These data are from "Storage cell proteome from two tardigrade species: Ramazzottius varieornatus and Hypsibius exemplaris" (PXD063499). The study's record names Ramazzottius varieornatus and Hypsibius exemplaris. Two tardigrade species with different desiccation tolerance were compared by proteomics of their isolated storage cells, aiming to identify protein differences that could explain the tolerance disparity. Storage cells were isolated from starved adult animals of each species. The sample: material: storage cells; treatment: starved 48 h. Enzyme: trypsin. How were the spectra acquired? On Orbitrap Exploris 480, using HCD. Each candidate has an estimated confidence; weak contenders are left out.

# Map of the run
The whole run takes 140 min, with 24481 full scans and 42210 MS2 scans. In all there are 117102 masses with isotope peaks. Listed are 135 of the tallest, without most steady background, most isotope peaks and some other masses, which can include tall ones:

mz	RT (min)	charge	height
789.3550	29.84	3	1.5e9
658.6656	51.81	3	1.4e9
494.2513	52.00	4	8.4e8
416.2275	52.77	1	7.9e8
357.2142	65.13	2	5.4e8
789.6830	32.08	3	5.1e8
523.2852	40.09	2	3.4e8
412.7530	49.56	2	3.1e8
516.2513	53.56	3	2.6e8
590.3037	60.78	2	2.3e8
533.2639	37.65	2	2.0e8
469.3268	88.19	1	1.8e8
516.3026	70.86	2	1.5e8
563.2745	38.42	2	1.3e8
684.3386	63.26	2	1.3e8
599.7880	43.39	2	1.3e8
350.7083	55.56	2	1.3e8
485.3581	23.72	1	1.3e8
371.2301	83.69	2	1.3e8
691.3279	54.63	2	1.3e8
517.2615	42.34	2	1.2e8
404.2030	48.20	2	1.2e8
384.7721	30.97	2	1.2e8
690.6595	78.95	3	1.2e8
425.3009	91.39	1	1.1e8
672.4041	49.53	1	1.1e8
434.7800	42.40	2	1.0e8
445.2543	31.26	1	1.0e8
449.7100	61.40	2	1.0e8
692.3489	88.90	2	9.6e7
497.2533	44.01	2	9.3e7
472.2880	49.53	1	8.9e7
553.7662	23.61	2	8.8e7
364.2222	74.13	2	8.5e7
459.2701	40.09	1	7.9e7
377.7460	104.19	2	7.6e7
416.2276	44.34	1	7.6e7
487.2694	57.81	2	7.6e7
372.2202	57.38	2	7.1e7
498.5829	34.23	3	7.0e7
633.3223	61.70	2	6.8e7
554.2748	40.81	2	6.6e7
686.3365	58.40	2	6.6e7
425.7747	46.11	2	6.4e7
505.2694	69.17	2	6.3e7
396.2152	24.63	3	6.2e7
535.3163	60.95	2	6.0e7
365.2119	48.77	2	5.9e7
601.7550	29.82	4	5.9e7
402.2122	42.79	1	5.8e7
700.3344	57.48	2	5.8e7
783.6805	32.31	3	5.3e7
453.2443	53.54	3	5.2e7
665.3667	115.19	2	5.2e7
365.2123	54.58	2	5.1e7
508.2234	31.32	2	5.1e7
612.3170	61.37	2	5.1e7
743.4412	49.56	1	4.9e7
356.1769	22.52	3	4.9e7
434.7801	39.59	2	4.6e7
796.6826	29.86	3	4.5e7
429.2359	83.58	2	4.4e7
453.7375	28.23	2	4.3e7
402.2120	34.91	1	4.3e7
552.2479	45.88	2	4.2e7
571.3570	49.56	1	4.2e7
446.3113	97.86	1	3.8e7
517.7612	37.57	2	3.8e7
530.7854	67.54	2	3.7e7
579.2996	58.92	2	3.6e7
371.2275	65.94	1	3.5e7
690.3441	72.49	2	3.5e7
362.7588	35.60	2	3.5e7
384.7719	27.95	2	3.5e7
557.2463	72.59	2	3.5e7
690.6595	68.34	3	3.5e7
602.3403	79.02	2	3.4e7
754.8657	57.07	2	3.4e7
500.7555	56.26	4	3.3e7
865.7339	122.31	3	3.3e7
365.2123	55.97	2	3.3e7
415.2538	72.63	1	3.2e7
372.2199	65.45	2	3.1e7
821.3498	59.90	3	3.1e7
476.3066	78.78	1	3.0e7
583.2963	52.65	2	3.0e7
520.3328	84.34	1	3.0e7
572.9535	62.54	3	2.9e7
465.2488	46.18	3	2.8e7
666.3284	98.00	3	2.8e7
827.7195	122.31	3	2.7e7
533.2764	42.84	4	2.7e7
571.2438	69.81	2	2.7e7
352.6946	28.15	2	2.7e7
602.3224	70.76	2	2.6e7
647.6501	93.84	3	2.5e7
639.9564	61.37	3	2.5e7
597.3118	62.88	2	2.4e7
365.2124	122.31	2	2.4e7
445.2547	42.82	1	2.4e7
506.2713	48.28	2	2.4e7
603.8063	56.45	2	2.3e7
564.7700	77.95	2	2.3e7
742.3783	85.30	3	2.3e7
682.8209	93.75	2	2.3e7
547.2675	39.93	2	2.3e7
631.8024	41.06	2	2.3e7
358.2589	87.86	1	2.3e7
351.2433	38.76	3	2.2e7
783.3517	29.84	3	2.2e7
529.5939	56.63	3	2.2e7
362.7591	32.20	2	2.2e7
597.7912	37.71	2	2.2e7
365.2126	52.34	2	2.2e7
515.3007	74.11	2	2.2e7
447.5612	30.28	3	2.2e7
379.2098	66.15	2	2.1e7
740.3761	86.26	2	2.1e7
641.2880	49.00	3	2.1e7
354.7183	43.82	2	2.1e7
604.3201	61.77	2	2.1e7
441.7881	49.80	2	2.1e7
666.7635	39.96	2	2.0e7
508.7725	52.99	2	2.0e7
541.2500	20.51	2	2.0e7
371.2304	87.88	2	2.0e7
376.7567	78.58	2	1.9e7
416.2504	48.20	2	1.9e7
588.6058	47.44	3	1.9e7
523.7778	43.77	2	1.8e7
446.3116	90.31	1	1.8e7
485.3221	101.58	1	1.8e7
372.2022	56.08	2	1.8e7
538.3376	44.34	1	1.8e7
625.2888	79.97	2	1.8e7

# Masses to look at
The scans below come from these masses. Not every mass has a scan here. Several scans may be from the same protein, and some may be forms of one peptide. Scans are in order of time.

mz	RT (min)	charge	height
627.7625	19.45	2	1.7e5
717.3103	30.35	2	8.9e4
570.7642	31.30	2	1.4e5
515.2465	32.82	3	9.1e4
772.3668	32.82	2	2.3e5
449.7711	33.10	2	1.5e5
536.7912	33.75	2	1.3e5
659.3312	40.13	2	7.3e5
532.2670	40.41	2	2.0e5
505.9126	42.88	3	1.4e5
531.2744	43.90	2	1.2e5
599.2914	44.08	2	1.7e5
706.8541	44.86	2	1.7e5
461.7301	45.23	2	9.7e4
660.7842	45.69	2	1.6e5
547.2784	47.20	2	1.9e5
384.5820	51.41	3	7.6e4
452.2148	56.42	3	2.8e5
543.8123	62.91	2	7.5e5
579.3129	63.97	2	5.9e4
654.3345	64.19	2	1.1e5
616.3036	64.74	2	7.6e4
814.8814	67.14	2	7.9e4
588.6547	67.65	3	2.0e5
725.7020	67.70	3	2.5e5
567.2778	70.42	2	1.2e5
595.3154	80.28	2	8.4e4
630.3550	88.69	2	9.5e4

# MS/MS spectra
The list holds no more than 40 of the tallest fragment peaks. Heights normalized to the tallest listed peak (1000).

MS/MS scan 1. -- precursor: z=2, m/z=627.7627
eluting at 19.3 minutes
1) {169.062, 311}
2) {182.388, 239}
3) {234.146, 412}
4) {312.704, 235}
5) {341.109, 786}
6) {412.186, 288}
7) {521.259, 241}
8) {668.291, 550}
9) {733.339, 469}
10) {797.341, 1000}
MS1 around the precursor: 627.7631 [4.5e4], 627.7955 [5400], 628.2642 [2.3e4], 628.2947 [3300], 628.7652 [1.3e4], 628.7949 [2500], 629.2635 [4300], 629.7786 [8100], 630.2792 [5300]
Potential peptides:
1. EGGDVEM[Oxidation]TDASK [90%]
Protein: Uncharacterized protein (BV898_01301, A0A1W0XB17)
Peak labels:
ion	m/z
b2-H2O+	169.062
y2+	234.146
b4-H2O+	341.109
y5+	521.259
y6+	668.291
y7-CH4SO+	733.339
y7+	797.341

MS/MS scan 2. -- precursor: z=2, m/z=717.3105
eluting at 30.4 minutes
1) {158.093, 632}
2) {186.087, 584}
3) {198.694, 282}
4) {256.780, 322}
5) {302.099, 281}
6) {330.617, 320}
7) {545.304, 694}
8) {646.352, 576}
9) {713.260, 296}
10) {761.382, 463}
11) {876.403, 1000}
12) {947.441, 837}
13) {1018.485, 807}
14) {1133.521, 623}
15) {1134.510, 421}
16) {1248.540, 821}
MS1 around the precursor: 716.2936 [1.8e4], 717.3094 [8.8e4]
Potential peptides:
1. NADDAADDTPTTAR [99%]
Protein: UDP-N-acetylglucosamine diphosphorylase (BV898_16777, A0A9X6NDV1)
Peak labels:
ion	m/z
a2+	158.093
b2+	186.087
internal ADD	302.099
y5+	545.304
y6+	646.352
y7+	761.382
y8+	876.403
y9+	947.441
y10+	1018.485
y11+	1133.521
y12+	1248.540

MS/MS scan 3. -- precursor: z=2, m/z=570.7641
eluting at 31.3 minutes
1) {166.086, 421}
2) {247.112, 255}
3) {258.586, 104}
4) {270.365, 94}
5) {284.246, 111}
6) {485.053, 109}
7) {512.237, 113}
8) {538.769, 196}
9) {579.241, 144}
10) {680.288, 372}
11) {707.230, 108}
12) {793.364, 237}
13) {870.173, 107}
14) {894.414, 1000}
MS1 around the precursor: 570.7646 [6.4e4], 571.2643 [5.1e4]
Potential peptides:
1. VM[Oxidation]TLTDDSSR [90%]
Protein: 26S proteasome non-ATPase regulatory subunit 1 (BV898_09346, A0A1W0WMT6)
Peak labels:
ion	m/z
b2+	247.112
precursor-CH4SO++	538.769
y5+	579.241
y6+	680.288
y7+	793.364
y8+	894.414

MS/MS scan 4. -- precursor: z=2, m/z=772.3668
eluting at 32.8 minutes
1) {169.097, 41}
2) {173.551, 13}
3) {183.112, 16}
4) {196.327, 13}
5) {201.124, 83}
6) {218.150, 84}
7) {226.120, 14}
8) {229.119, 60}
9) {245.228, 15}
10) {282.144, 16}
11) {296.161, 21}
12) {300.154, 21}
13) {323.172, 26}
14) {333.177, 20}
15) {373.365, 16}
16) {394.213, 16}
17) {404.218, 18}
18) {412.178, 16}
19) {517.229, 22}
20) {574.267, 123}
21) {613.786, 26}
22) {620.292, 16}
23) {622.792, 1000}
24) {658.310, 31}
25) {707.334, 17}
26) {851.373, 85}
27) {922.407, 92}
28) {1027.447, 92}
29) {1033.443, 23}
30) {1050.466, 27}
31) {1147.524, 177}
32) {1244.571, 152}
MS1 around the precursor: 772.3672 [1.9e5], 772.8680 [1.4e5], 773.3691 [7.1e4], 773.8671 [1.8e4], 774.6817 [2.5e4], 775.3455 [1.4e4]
Potential peptides:
1. EVAPPQAGSSSEADAK [99%]
Protein: Uncharacterized protein (BV898_01301, A0A1W0XB17)
Peak labels:
ion	m/z
internal AP	169.097
a2+	201.124
y2+	218.150
internal PQ	226.120
b2+	229.119
b3-H2O+	282.144
b3+	300.154
internal PPQ	323.172
y3+	333.177
y4+	404.218
y11-NH3++	517.229
y12++	574.267
y13-H2O++	613.786
y6+	620.292
y13++	622.792
y14++	658.310
y7+	707.334
y9+	851.373
y10+	922.407
y11-NH3+	1033.443
y11+	1050.466
y12+	1147.524
y13+	1244.571

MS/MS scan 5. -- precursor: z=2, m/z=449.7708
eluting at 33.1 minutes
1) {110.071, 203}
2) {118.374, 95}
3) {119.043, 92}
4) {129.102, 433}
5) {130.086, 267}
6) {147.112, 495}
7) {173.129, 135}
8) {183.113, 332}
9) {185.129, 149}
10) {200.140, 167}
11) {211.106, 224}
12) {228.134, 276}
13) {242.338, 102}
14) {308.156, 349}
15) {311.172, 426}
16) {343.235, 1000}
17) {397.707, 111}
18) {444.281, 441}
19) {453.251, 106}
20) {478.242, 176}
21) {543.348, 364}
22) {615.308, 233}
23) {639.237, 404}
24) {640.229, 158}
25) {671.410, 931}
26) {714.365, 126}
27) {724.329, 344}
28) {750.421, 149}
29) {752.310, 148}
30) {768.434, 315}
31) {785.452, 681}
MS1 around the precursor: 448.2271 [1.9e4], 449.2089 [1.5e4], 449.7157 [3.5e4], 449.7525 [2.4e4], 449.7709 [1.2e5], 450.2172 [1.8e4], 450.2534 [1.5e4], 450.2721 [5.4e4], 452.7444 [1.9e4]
Potential peptides:
1. LNGAVTPVK [99%]
Protein: Counting factor associated protein D (BV898_07257, A0A1W0WTU4)
Peak labels:
ion	m/z
y1-H2O+	129.102
y1-NH3+	130.086
y1+	147.112
a2+	200.140
b2-NH3+	211.106
b2+	228.134
y3+	343.235
y4+	444.281
y5+	543.348
y7+	671.410
y8-NH3+	768.434
y8+	785.452

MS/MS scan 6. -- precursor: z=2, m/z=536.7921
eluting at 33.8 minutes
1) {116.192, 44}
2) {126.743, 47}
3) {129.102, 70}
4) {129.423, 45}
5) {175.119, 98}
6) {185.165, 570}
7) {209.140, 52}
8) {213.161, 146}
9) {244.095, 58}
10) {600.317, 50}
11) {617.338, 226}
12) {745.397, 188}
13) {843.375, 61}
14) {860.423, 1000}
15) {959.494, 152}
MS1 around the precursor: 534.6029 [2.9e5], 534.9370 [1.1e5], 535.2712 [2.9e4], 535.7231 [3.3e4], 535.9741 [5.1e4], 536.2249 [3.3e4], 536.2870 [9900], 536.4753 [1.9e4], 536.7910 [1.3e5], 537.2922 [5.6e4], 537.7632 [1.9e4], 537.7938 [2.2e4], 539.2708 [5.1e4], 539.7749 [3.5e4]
Potential peptides:
1. LVDQNQSLR [50%]
2. LVDNVNDKR [45%]
Protein: peptidylprolyl isomerase (BV898_03944, A0A1W0X3M4), if the peptide is right
Peak labels (top candidate):
ion	m/z
y1+	175.119
a2+	185.165
b2+	213.161
internal DQ	244.095
y5-NH3+	600.317
y5+	617.338
y6+	745.397
y7+	860.423
y8+	959.494

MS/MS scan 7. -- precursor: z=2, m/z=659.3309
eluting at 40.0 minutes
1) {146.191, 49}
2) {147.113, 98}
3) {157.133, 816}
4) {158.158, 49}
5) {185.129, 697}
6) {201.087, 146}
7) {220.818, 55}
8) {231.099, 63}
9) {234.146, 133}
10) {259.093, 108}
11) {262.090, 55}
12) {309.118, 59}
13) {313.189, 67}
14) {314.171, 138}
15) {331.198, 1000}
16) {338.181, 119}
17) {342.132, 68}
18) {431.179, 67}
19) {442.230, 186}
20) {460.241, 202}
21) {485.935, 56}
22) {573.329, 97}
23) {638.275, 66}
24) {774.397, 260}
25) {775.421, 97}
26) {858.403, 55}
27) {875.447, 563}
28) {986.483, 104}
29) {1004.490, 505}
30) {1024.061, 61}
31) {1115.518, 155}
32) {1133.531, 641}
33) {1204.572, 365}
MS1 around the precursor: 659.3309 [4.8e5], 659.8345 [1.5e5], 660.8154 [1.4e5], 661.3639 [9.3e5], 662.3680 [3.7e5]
Potential peptides:
1. LAEETNSIEPSK [99%]
Protein: Uncharacterized protein (BV898_01301, A0A1W0XB17)
Peak labels:
ion	m/z
y1+	147.113
a2+	157.133
b2+	185.129
internal AE	201.087
internal ET	231.099
y2+	234.146
internal EE	259.093
y3-H2O+	313.189
b3+	314.171
y3+	331.198
internal AEET	431.179
y4-H2O+	442.230
y4+	460.241
y5+	573.329
y7+	774.397
y8+	875.447
y9-H2O+	986.483
y9+	1004.490
y10-H2O+	1115.518
y10+	1133.531
y11+	1204.572

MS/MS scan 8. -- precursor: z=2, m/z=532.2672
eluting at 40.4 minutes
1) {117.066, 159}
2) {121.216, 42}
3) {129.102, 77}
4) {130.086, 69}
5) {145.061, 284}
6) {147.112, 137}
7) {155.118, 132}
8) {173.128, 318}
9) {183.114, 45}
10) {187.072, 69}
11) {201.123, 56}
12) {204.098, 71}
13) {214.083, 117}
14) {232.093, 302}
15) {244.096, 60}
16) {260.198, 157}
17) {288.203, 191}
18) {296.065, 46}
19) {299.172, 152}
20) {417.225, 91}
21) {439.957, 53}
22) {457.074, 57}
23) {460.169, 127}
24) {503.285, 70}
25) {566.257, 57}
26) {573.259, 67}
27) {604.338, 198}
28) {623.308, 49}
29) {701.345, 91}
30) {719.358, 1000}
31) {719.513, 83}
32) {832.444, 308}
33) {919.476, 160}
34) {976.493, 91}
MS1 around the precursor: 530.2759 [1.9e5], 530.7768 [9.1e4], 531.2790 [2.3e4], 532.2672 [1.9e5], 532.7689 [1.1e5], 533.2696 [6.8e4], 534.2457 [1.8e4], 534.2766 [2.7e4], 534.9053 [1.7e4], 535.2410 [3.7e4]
Potential peptides:
1. SGSIDTNELK [99%]
Protein: Calbindin-32 (BV898_11621, A0A1W0WG30)
Peak labels:
ion	m/z
a2+	117.066
y1-H2O+	129.102
y1-NH3+	130.086
b2+	145.061
y1+	147.112
internal SI-CO	173.128
internal SI-H2O	183.114
internal SI	201.123
a3+	204.098
b3-H2O+	214.083
b3+	232.093
internal NE	244.096
y2+	260.198
internal DTNE	460.169
y4+	503.285
y5+	604.338
y6-H2O+	701.345
y6+	719.358
y7+	832.444
y8+	919.476
y9+	976.493

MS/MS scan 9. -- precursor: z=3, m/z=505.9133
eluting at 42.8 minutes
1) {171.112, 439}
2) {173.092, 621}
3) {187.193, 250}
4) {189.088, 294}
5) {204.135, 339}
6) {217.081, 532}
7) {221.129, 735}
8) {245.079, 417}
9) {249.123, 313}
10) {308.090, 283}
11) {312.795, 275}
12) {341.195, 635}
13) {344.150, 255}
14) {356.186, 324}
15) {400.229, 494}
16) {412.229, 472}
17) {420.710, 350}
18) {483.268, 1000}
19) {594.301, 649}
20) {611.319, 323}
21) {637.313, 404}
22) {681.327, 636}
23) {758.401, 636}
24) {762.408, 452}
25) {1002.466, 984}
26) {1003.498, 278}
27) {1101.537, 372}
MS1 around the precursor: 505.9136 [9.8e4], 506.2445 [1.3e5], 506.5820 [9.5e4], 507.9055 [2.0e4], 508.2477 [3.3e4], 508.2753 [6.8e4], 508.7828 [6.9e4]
Potential peptides:
1. GGQTAVDEFQAAHGK [99%]
Protein: Uncharacterized protein (BV898_12111, A0A1W0WEK6)
Peak labels:
ion	m/z
internal AV	171.112
internal TA	173.092
y2+	204.135
internal DE-CO	217.081
internal DE	245.079
y3+	341.195
y4+	412.229
y5+	483.268
y6-NH3+	594.301
y6+	611.319
y12++	637.313
y7+	758.401
y9+	1002.466
y10+	1101.537

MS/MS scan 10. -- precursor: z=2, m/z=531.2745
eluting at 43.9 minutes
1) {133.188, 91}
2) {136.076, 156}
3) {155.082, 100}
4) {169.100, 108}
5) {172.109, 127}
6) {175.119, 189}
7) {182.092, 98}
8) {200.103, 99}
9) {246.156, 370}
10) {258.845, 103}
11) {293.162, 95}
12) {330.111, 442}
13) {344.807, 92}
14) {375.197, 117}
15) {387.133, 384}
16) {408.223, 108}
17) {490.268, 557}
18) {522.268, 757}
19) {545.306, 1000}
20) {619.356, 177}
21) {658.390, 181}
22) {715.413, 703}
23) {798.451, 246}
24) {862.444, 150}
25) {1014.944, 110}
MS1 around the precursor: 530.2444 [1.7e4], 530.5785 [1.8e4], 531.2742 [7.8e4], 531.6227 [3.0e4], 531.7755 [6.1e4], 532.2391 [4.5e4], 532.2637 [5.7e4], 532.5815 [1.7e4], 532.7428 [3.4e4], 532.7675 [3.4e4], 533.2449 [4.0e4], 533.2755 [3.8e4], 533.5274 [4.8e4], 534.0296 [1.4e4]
Potential peptides:
1. QAM[Oxidation]GLGIEAR [99%]
Protein: 26S proteasome non-ATPase regulatory subunit 1 (BV898_09346, A0A1W0WMT6)
Peak labels:
ion	m/z
a2+	172.109
y1+	175.119
b2-H2O+	182.092
b2+	200.103
y2+	246.156
b3-NH3+	330.111
y3+	375.197
b4-NH3+	387.133
precursor-H2O++	522.268
y5+	545.306
y6+	658.390
y7+	715.413
y8-CH4SO+	798.451
y8+	862.444

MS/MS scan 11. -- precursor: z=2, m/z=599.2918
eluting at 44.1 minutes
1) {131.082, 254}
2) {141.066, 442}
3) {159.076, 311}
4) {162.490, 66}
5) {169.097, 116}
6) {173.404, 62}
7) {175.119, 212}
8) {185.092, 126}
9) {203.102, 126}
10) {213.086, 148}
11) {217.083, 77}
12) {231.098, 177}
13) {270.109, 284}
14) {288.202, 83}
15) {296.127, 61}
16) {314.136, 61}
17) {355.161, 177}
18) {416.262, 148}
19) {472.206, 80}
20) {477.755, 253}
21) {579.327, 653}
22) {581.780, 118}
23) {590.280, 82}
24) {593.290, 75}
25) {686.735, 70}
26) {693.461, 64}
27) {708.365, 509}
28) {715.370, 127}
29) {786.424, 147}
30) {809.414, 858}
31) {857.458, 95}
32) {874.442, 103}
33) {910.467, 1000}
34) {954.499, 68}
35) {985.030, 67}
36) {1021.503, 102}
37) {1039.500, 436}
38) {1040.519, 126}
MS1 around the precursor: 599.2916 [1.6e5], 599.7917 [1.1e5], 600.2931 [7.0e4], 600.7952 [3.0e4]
Potential peptides:
1. GTETTEYQLR [99%]
Protein: Proteasome subunit beta (BV898_15477, A0A9X6RKR8)
Peak labels:
ion	m/z
a2+	131.082
b2-H2O+	141.066
b2+	159.076
y1+	175.119
internal TT-H2O	185.092
internal TT	203.102
internal TE-H2O	213.086
internal TE	231.098
b3-H2O+	270.109
y2+	288.202
y3+	416.262
b5-H2O+	472.206
y4+	579.327
precursor-H2O++	590.280
y5+	708.365
y6+	809.414
y7+	910.467
y8-H2O+	1021.503
y8+	1039.500

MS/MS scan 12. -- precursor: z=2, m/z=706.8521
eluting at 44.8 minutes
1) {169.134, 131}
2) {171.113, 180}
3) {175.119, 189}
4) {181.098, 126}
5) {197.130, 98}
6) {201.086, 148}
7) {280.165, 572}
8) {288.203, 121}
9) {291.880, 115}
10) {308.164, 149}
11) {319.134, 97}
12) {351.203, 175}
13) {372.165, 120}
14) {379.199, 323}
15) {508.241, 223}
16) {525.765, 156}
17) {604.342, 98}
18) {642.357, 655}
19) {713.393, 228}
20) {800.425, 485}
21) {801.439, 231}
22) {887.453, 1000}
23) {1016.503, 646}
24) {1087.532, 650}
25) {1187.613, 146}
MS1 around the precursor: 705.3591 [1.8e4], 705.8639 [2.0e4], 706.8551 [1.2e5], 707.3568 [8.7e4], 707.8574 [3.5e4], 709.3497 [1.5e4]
Potential peptides:
1. EPVAESSAPQEIR [99%]
Protein: Uncharacterized protein (BV898_01301, A0A1W0XB17)
Peak labels:
ion	m/z
internal PV-CO	169.134
internal VA	171.113
y1+	175.119
internal PV	197.130
internal AE	201.086
y2+	288.203
b3-H2O+	308.164
b4-H2O+	379.199
b5-H2O+	508.241
y5+	642.357
y6+	713.393
y7+	800.425
y8+	887.453
y9+	1016.503
y10+	1087.532

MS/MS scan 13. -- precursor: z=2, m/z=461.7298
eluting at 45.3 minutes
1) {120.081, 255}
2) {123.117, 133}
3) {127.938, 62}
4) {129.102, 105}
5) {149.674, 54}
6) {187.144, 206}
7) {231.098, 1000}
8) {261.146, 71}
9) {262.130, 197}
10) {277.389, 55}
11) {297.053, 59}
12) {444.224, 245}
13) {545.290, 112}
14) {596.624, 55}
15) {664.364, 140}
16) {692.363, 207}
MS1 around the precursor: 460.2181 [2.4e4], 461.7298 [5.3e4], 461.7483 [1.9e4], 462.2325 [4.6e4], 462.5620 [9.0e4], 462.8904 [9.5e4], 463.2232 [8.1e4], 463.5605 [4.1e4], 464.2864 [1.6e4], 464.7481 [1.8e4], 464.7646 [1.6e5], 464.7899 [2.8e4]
Potential peptides: unknown

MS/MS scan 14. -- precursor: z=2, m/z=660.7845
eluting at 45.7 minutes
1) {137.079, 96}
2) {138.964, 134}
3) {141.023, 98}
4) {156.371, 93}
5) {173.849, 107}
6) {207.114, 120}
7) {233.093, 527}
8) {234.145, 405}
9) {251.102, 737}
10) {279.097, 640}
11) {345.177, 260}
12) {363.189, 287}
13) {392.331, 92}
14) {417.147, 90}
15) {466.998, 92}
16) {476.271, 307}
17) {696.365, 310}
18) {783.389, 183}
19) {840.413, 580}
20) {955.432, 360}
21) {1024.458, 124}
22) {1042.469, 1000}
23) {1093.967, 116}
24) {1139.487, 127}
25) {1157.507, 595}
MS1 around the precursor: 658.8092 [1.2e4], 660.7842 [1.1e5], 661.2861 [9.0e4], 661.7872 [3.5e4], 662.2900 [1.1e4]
Potential peptides:
1. YDSDGSGYIESK [99%]
Protein: Calbindin-32 (BV898_11621, A0A1W0WG30)
Peak labels:
ion	m/z
y2+	234.145
a2+	251.102
b2+	279.097
y3-H2O+	345.177
y3+	363.189
y4+	476.271
y6+	696.365
y7+	783.389
y8+	840.413
y9+	955.432
y10-H2O+	1024.458
y10+	1042.469
y11-H2O+	1139.487
y11+	1157.507

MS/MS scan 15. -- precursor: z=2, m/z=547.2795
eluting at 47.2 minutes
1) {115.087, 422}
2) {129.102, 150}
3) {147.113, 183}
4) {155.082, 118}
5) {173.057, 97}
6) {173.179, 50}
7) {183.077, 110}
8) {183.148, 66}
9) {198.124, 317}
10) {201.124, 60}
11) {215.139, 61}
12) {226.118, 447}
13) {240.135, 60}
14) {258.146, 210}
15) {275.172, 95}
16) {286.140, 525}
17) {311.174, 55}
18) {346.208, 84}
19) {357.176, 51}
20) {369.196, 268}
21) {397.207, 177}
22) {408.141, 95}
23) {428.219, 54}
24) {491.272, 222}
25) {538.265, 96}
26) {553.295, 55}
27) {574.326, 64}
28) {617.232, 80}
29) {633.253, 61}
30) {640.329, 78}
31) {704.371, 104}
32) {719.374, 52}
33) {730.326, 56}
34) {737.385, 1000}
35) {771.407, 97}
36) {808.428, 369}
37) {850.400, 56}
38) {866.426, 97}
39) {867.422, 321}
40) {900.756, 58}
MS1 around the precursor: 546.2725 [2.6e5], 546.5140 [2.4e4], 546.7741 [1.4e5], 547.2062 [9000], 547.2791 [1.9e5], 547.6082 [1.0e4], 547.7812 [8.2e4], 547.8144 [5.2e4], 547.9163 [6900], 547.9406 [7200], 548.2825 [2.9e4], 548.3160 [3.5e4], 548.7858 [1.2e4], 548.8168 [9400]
Potential peptides:
1. GDIAPSGVSYK [99%]
Protein: Counting factor associated protein D (BV898_07257, A0A1W0WTU4)
Peak labels:
ion	m/z
y1-H2O+	129.102
y1+	147.113
b2+	173.057
a3+	258.146
b3+	286.140
b4+	357.176
y7++	369.196
y3+	397.207
precursor-H2O++	538.265
y5+	553.295
y6+	640.329
y7-H2O+	719.374
y7+	737.385
y8+	808.428

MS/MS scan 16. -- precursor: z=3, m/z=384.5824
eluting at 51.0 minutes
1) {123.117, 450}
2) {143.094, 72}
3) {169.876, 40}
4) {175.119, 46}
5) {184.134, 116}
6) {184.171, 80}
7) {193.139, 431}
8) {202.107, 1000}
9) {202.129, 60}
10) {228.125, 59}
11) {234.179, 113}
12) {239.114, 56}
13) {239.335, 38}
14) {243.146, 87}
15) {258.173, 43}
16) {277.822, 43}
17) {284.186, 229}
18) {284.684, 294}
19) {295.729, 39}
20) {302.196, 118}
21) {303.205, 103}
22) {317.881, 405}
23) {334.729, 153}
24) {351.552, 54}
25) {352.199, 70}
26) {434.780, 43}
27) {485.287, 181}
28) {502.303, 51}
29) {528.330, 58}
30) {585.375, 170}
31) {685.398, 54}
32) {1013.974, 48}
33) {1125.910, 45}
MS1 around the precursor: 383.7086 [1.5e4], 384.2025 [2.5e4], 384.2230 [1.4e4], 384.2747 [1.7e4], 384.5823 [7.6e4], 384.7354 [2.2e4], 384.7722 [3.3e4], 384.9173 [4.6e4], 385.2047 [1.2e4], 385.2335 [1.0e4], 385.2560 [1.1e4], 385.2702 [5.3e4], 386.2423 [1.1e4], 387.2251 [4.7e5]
Potential peptides: no peptide assigned

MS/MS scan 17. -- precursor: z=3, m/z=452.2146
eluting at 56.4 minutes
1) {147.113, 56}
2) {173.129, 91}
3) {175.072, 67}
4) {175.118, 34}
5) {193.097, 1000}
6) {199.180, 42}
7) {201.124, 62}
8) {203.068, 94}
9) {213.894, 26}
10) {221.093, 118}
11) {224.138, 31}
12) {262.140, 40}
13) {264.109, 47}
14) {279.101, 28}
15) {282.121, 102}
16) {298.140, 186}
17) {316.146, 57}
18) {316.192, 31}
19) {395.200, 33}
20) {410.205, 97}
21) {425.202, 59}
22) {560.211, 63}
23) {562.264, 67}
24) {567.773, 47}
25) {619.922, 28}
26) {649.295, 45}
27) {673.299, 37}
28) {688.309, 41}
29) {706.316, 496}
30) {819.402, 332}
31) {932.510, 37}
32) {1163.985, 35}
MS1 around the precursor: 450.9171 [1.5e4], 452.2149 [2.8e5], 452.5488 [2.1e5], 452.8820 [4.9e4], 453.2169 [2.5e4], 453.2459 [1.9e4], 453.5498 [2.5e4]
Potential peptides:
1. GYDSLIGSHYDK [99%]
Protein: Counting factor associated protein D (BV898_07257, A0A1W0WTU4)
Peak labels:
ion	m/z
y1+	147.113
internal SL-CO	173.129
internal DS-CO	175.072
a2+	193.097
internal SL	201.124
internal DS	203.068
b2+	221.093
y2+	262.140
internal GSH-H2O	264.109
internal YD	279.101
internal GSH	282.121
y5-H2O++	316.146
y7++	410.205
y3+	425.202
y4+	562.264
y10++	567.773
y5+	649.295
y6-H2O+	688.309
y6+	706.316
y7+	819.402

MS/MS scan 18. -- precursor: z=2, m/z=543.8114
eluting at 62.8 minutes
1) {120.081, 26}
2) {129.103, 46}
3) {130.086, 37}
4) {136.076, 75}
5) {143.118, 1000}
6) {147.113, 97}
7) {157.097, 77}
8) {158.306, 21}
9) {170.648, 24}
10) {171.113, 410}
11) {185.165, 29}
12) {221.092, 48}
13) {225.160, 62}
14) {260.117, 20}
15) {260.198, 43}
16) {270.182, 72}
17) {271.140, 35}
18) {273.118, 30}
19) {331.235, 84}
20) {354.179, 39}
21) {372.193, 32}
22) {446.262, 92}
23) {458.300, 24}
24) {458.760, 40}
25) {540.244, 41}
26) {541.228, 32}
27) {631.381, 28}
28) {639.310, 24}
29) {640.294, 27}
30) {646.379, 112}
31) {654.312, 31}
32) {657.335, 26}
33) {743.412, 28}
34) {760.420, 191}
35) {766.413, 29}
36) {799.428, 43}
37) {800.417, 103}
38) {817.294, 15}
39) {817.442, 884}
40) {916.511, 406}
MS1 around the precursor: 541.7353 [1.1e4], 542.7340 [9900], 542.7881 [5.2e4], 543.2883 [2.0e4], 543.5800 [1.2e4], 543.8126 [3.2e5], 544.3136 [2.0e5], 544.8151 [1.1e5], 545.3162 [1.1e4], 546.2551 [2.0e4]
Potential peptides:
1. GIVGNTVDAIK [99%]
Protein: Uncharacterized protein (BV898_01301, A0A1W0XB17)
Peak labels:
ion	m/z
y1-H2O+	129.103
y1-NH3+	130.086
a2+	143.118
y1+	147.113
internal VG	157.097
b2+	171.113
y2+	260.198
b3+	270.182
internal VGN	271.140
internal GNT	273.118
y3+	331.235
y4+	446.262
y9++	458.760
y6+	646.379
y7+	760.420
y8-H2O+	799.428
y8-NH3+	800.417
y8+	817.442
y9+	916.511

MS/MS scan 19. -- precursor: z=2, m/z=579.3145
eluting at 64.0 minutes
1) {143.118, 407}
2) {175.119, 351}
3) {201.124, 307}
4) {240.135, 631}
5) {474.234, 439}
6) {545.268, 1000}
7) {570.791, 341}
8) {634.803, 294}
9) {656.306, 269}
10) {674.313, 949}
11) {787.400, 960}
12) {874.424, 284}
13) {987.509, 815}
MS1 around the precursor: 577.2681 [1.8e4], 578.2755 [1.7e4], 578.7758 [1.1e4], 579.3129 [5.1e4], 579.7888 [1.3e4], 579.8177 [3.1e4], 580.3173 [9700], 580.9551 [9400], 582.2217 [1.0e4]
Potential peptides:
1. AVSLLEAPSDR [98%]
Protein: peptidylprolyl isomerase (BV898_03944, A0A1W0X3M4)
Peak labels:
ion	m/z
a2+	143.118
y1+	175.119
internal SL	201.124
b3-H2O+	240.135
y4+	474.234
y5+	545.268
precursor-NH3++	570.791
y6-H2O+	656.306
y6+	674.313
y7+	787.400
y9+	987.509

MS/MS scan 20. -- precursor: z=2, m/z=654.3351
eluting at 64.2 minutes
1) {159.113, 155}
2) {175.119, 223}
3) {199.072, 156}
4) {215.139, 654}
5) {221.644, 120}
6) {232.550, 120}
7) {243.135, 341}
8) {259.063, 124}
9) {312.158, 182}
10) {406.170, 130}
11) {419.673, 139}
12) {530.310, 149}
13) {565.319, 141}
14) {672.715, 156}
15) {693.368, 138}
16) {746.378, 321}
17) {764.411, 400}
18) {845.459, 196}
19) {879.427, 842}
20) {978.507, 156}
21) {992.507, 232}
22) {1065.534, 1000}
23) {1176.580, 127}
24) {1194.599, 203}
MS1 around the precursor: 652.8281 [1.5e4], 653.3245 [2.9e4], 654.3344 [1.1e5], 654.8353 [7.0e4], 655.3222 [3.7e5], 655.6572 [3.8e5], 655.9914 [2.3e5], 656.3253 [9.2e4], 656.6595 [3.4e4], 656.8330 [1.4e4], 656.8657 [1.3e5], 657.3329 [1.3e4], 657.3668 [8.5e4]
Potential peptides:
1. IESVDAQNYIR [99%]
Protein: Mitogen-activated protein kinase 14 (BV898_00978, A0A1W0XCS8)
Peak labels:
ion	m/z
y1+	175.119
a2+	215.139
b2+	243.135
b3-H2O+	312.158
y4+	565.319
y5+	693.368
y6+	764.411
y7+	879.427
y8+	978.507
y9+	1065.534
y10-H2O+	1176.580
y10+	1194.599

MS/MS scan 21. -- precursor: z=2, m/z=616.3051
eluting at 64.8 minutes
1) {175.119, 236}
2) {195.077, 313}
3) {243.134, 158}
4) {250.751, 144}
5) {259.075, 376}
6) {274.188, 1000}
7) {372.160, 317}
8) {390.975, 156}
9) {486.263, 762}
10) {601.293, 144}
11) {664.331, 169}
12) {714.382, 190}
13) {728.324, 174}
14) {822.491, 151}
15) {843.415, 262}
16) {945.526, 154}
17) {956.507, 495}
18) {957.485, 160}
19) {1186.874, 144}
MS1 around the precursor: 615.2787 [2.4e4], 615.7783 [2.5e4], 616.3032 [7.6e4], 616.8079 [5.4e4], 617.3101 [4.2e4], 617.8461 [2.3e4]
Potential peptides:
1. QM[Oxidation]LELDPDVR [99%]
Protein: Mitogen-activated protein kinase 14 (BV898_00978, A0A1W0XCS8)
Peak labels:
ion	m/z
y1+	175.119
internal LE	243.134
b2-NH3+	259.075
y2+	274.188
b3-NH3+	372.160
y4+	486.263
y5+	601.293
y6+	714.382
b6-H2O+	728.324
y7+	843.415
y8+	956.507

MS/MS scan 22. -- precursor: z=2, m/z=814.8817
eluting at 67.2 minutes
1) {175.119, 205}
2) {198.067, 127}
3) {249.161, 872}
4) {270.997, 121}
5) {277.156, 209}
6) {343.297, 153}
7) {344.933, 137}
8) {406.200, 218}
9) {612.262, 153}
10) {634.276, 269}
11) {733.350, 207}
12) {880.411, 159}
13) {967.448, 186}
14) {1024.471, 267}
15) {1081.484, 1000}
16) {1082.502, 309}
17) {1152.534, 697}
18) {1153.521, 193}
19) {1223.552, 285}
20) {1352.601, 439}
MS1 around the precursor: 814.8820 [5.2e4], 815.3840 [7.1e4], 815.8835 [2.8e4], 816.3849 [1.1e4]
Potential peptides:
1. YIEAAGGSFVDQTDR [99%]
Protein: UDP-N-acetylglucosamine diphosphorylase (BV898_16777, A0A9X6NDV1)
Peak labels:
ion	m/z
y1+	175.119
a2+	249.161
b2+	277.156
b3+	406.200
y5+	634.276
y6+	733.350
y7+	880.411
y8+	967.448
y9+	1024.471
y10+	1081.484
y11+	1152.534
y12+	1223.552
y13+	1352.601

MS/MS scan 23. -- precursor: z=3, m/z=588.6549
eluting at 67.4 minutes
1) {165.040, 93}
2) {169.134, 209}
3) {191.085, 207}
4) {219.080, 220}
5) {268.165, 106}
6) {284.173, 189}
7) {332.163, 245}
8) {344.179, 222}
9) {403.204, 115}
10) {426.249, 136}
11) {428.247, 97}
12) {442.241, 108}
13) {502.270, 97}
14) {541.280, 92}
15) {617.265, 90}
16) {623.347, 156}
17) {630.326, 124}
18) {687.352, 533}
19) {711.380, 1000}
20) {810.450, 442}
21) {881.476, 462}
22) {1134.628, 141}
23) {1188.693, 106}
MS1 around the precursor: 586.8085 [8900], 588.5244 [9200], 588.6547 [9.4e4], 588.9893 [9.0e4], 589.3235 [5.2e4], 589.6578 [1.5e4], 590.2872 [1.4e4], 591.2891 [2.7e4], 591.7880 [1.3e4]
Potential peptides:
1. M[Oxidation]AIAVQGPVAVGIDAAHK [99%]
Protein: Counting factor associated protein D (BV898_07257, A0A1W0WTU4)
Peak labels:
ion	m/z
a2+	191.085
b2+	219.080
b3-CH4SO+	268.165
y2+	284.173
b3+	332.163
b4+	403.204
y4+	426.249
b5+	502.270
y5+	541.280
b6+	630.326
b7+	687.352
y7+	711.380
y8+	810.450
y9+	881.476
y12+	1134.628

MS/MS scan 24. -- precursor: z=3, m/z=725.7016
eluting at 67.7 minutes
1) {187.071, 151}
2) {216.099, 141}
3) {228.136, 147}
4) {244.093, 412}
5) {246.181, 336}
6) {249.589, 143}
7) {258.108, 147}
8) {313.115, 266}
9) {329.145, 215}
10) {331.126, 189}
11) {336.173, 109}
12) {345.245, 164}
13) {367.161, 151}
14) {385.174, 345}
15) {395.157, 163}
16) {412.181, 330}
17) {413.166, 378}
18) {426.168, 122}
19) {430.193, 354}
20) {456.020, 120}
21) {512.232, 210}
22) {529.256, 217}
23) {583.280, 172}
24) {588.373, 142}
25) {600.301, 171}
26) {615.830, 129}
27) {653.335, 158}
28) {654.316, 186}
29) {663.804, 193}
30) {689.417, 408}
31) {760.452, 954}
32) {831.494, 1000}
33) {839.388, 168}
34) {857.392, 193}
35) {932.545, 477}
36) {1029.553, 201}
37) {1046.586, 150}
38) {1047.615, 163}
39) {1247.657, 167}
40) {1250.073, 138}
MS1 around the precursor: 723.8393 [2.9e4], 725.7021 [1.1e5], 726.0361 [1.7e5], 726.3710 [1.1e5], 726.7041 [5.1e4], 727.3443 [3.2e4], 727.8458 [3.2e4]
Potential peptides:
1. QDSVVAAADASNNTAATTAAVVK [99%]
Protein: Uncharacterized protein (BV898_01301, A0A1W0XB17)
Peak labels:
ion	m/z
internal AD	187.071
a2+	216.099
b2+	244.093
y2+	246.181
internal AAD	258.108
b3-H2O+	313.115
internal AAAD	329.145
b3+	331.126
y3+	345.245
b4-H2O+	412.181
b4-NH3+	413.166
b4+	430.193
b5-NH3+	512.232
b5+	529.256
b6-NH3+	583.280
y6+	588.373
b6+	600.301
y13-NH3++	615.830
b7-H2O+	653.335
b7-NH3+	654.316
y7+	689.417
y8+	760.452
y9+	831.494
b9-H2O+	839.388
b9+	857.392
y10+	932.545
y11-NH3+	1029.553
y11+	1046.586
y13+	1247.657

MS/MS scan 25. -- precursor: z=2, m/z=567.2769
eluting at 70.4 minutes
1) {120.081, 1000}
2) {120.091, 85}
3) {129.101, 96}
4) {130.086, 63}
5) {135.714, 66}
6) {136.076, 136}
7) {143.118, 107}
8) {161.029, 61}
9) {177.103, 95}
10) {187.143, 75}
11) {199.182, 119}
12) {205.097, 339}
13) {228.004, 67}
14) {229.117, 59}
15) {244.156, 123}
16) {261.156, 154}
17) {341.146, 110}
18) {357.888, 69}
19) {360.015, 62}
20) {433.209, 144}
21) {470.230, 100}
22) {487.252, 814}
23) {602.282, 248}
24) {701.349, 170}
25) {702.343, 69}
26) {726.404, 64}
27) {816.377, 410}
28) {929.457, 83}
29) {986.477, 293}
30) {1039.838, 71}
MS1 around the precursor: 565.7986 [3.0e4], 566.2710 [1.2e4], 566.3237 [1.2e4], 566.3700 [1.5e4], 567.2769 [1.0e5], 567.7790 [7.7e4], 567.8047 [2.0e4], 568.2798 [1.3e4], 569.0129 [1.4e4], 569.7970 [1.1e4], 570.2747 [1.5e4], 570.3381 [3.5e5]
Potential peptides:
1. FGLDVDPENK [99%]
Protein: hydroxyacylglutathione hydrolase (BV898_14810, A0A9X6NCV1)
Peak labels:
ion	m/z
F immonium	120.081
y1-H2O+	129.101
y1-NH3+	130.086
a2+	177.103
b2+	205.097
internal LD	229.117
y2+	261.156
internal PEN	341.146
b4+	433.209
y4-NH3+	470.230
y4+	487.252
y5+	602.282
y6+	701.349
y7+	816.377
y8+	929.457
y9+	986.477

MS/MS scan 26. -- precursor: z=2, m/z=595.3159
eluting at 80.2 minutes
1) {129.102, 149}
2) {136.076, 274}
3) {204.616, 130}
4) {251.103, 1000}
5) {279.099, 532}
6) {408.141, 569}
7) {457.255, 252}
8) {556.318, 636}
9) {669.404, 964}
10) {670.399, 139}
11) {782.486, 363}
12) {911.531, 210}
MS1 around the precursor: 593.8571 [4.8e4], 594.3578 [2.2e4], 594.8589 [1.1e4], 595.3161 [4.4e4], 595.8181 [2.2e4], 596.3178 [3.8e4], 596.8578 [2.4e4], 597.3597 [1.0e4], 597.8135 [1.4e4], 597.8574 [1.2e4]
Potential peptides:
1. DYEILVNPAR [99%]
Protein: 26S proteasome non-ATPase regulatory subunit 1 (BV898_09346, A0A1W0WMT6)
Peak labels:
ion	m/z
Y immonium	136.076
a2+	251.103
b2+	279.099
b3+	408.141
y4+	457.255
y5+	556.318
y6+	669.404
y7+	782.486
y8+	911.531

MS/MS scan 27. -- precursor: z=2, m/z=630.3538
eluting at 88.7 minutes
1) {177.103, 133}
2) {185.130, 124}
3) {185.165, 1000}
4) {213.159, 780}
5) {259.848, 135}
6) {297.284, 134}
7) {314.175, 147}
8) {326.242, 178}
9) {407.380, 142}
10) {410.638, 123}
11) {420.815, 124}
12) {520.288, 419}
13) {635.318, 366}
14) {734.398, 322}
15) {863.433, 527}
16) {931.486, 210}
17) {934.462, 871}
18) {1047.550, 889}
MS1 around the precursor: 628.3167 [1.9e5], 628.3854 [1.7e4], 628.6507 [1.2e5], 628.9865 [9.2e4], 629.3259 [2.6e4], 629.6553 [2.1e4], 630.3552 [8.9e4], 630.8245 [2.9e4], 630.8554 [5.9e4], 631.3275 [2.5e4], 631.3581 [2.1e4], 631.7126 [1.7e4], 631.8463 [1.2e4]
Potential peptides:
1. LVLAEVDTFPR [99%]
Protein: Mitogen-activated protein kinase 14 (BV898_00978, A0A1W0XCS8)
Peak labels:
ion	m/z
internal LA	185.130
a2+	185.165
b2+	213.159
b3+	326.242
y4+	520.288
y5+	635.318
y6+	734.398
y7+	863.433
y8+	934.462
y9+	1047.550

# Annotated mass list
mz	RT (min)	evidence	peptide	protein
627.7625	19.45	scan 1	EGGDVEM[Oxidation]TDASK	Uncharacterized protein (A0A1W0XB17)
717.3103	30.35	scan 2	NADDAADDTPTTAR	UDP-N-acetylglucosamine diphosphorylase (A0A9X6NDV1)
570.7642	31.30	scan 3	VM[Oxidation]TLTDDSSR	26S proteasome non-ATPase regulatory subunit 1 (A0A1W0WMT6)
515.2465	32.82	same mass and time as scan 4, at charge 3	EVAPPQAGSSSEADAK	Uncharacterized protein (A0A1W0XB17)
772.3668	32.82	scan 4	EVAPPQAGSSSEADAK	Uncharacterized protein (A0A1W0XB17)
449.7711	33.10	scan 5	LNGAVTPVK	Counting factor associated protein D (A0A1W0WTU4)
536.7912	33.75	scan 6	LVDQNQSLR (only a guess)	peptidylprolyl isomerase (A0A1W0X3M4), if the peptide is right
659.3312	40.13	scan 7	LAEETNSIEPSK	Uncharacterized protein (A0A1W0XB17)
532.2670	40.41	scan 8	SGSIDTNELK	Calbindin-32 (A0A1W0WG30)
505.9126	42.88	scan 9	GGQTAVDEFQAAHGK	Uncharacterized protein (A0A1W0WEK6)
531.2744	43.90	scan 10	QAM[Oxidation]GLGIEAR	26S proteasome non-ATPase regulatory subunit 1 (A0A1W0WMT6)
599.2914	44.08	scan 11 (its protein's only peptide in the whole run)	GTETTEYQLR	Proteasome subunit beta (A0A9X6RKR8) (rests on one peptide)
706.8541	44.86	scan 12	EPVAESSAPQEIR	Uncharacterized protein (A0A1W0XB17)
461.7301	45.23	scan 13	unlabelled	-
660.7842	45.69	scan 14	YDSDGSGYIESK	Calbindin-32 (A0A1W0WG30)
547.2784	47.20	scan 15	GDIAPSGVSYK	Counting factor associated protein D (A0A1W0WTU4)
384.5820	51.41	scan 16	unlabelled	-
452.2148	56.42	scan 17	GYDSLIGSHYDK	Counting factor associated protein D (A0A1W0WTU4)
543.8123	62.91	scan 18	GIVGNTVDAIK	Uncharacterized protein (A0A1W0XB17)
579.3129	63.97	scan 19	AVSLLEAPSDR	peptidylprolyl isomerase (A0A1W0X3M4)
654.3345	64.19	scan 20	IESVDAQNYIR	Mitogen-activated protein kinase 14 (A0A1W0XCS8)
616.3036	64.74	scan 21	QM[Oxidation]LELDPDVR	Mitogen-activated protein kinase 14 (A0A1W0XCS8)
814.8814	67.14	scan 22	YIEAAGGSFVDQTDR	UDP-N-acetylglucosamine diphosphorylase (A0A9X6NDV1)
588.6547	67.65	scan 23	M[Oxidation]AIAVQGPVAVGIDAAHK	Counting factor associated protein D (A0A1W0WTU4)
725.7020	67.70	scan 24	QDSVVAAADASNNTAATTAAVVK	Uncharacterized protein (A0A1W0XB17)
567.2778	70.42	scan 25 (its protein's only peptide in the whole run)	FGLDVDPENK	hydroxyacylglutathione hydrolase (A0A9X6NCV1) (rests on one peptide)
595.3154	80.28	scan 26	DYEILVNPAR	26S proteasome non-ATPase regulatory subunit 1 (A0A1W0WMT6)
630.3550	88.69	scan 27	LVLAEVDTFPR	Mitogen-activated protein kinase 14 (A0A1W0XCS8)

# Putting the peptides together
- Scans 1, 4, 7, 12, 18 and 24: 6 peptides of Uncharacterized protein (BV898_01301, A0A1W0XB17). These scans cover residues 23-45, 77-92, 116-138, 181-192 and 249-261 of its 328 residues.
- Scans 2 and 22: 2 peptides of UDP-N-acetylglucosamine diphosphorylase (BV898_16777, A0A9X6NDV1). These scans cover residues 427-440 and 450-464 of its 514 residues.
- Scans 3, 10 and 26: 3 peptides of 26S proteasome non-ATPase regulatory subunit 1 (BV898_09346, A0A1W0WMT6). These scans cover residues 154-163, 858-867 and 875-884 of its 937 residues.
- Scans 5, 15, 17 and 23: 4 peptides of Counting factor associated protein D (BV898_07257, A0A1W0WTU4). These scans cover residues 71-81, 169-180, 333-341 and 452-469 of its 546 residues.
- Scans 8 and 14: 2 peptides of Calbindin-32 (BV898_11621, A0A1W0WG30). These scans cover residues 33-44 and 133-142 of its 287 residues.
- Scans 20, 21 and 27: 3 peptides of Mitogen-activated protein kinase 14 (BV898_00978, A0A1W0XCS8). These scans cover residues 981-991, 1018-1027 and 1072-1082 of its 1082 residues.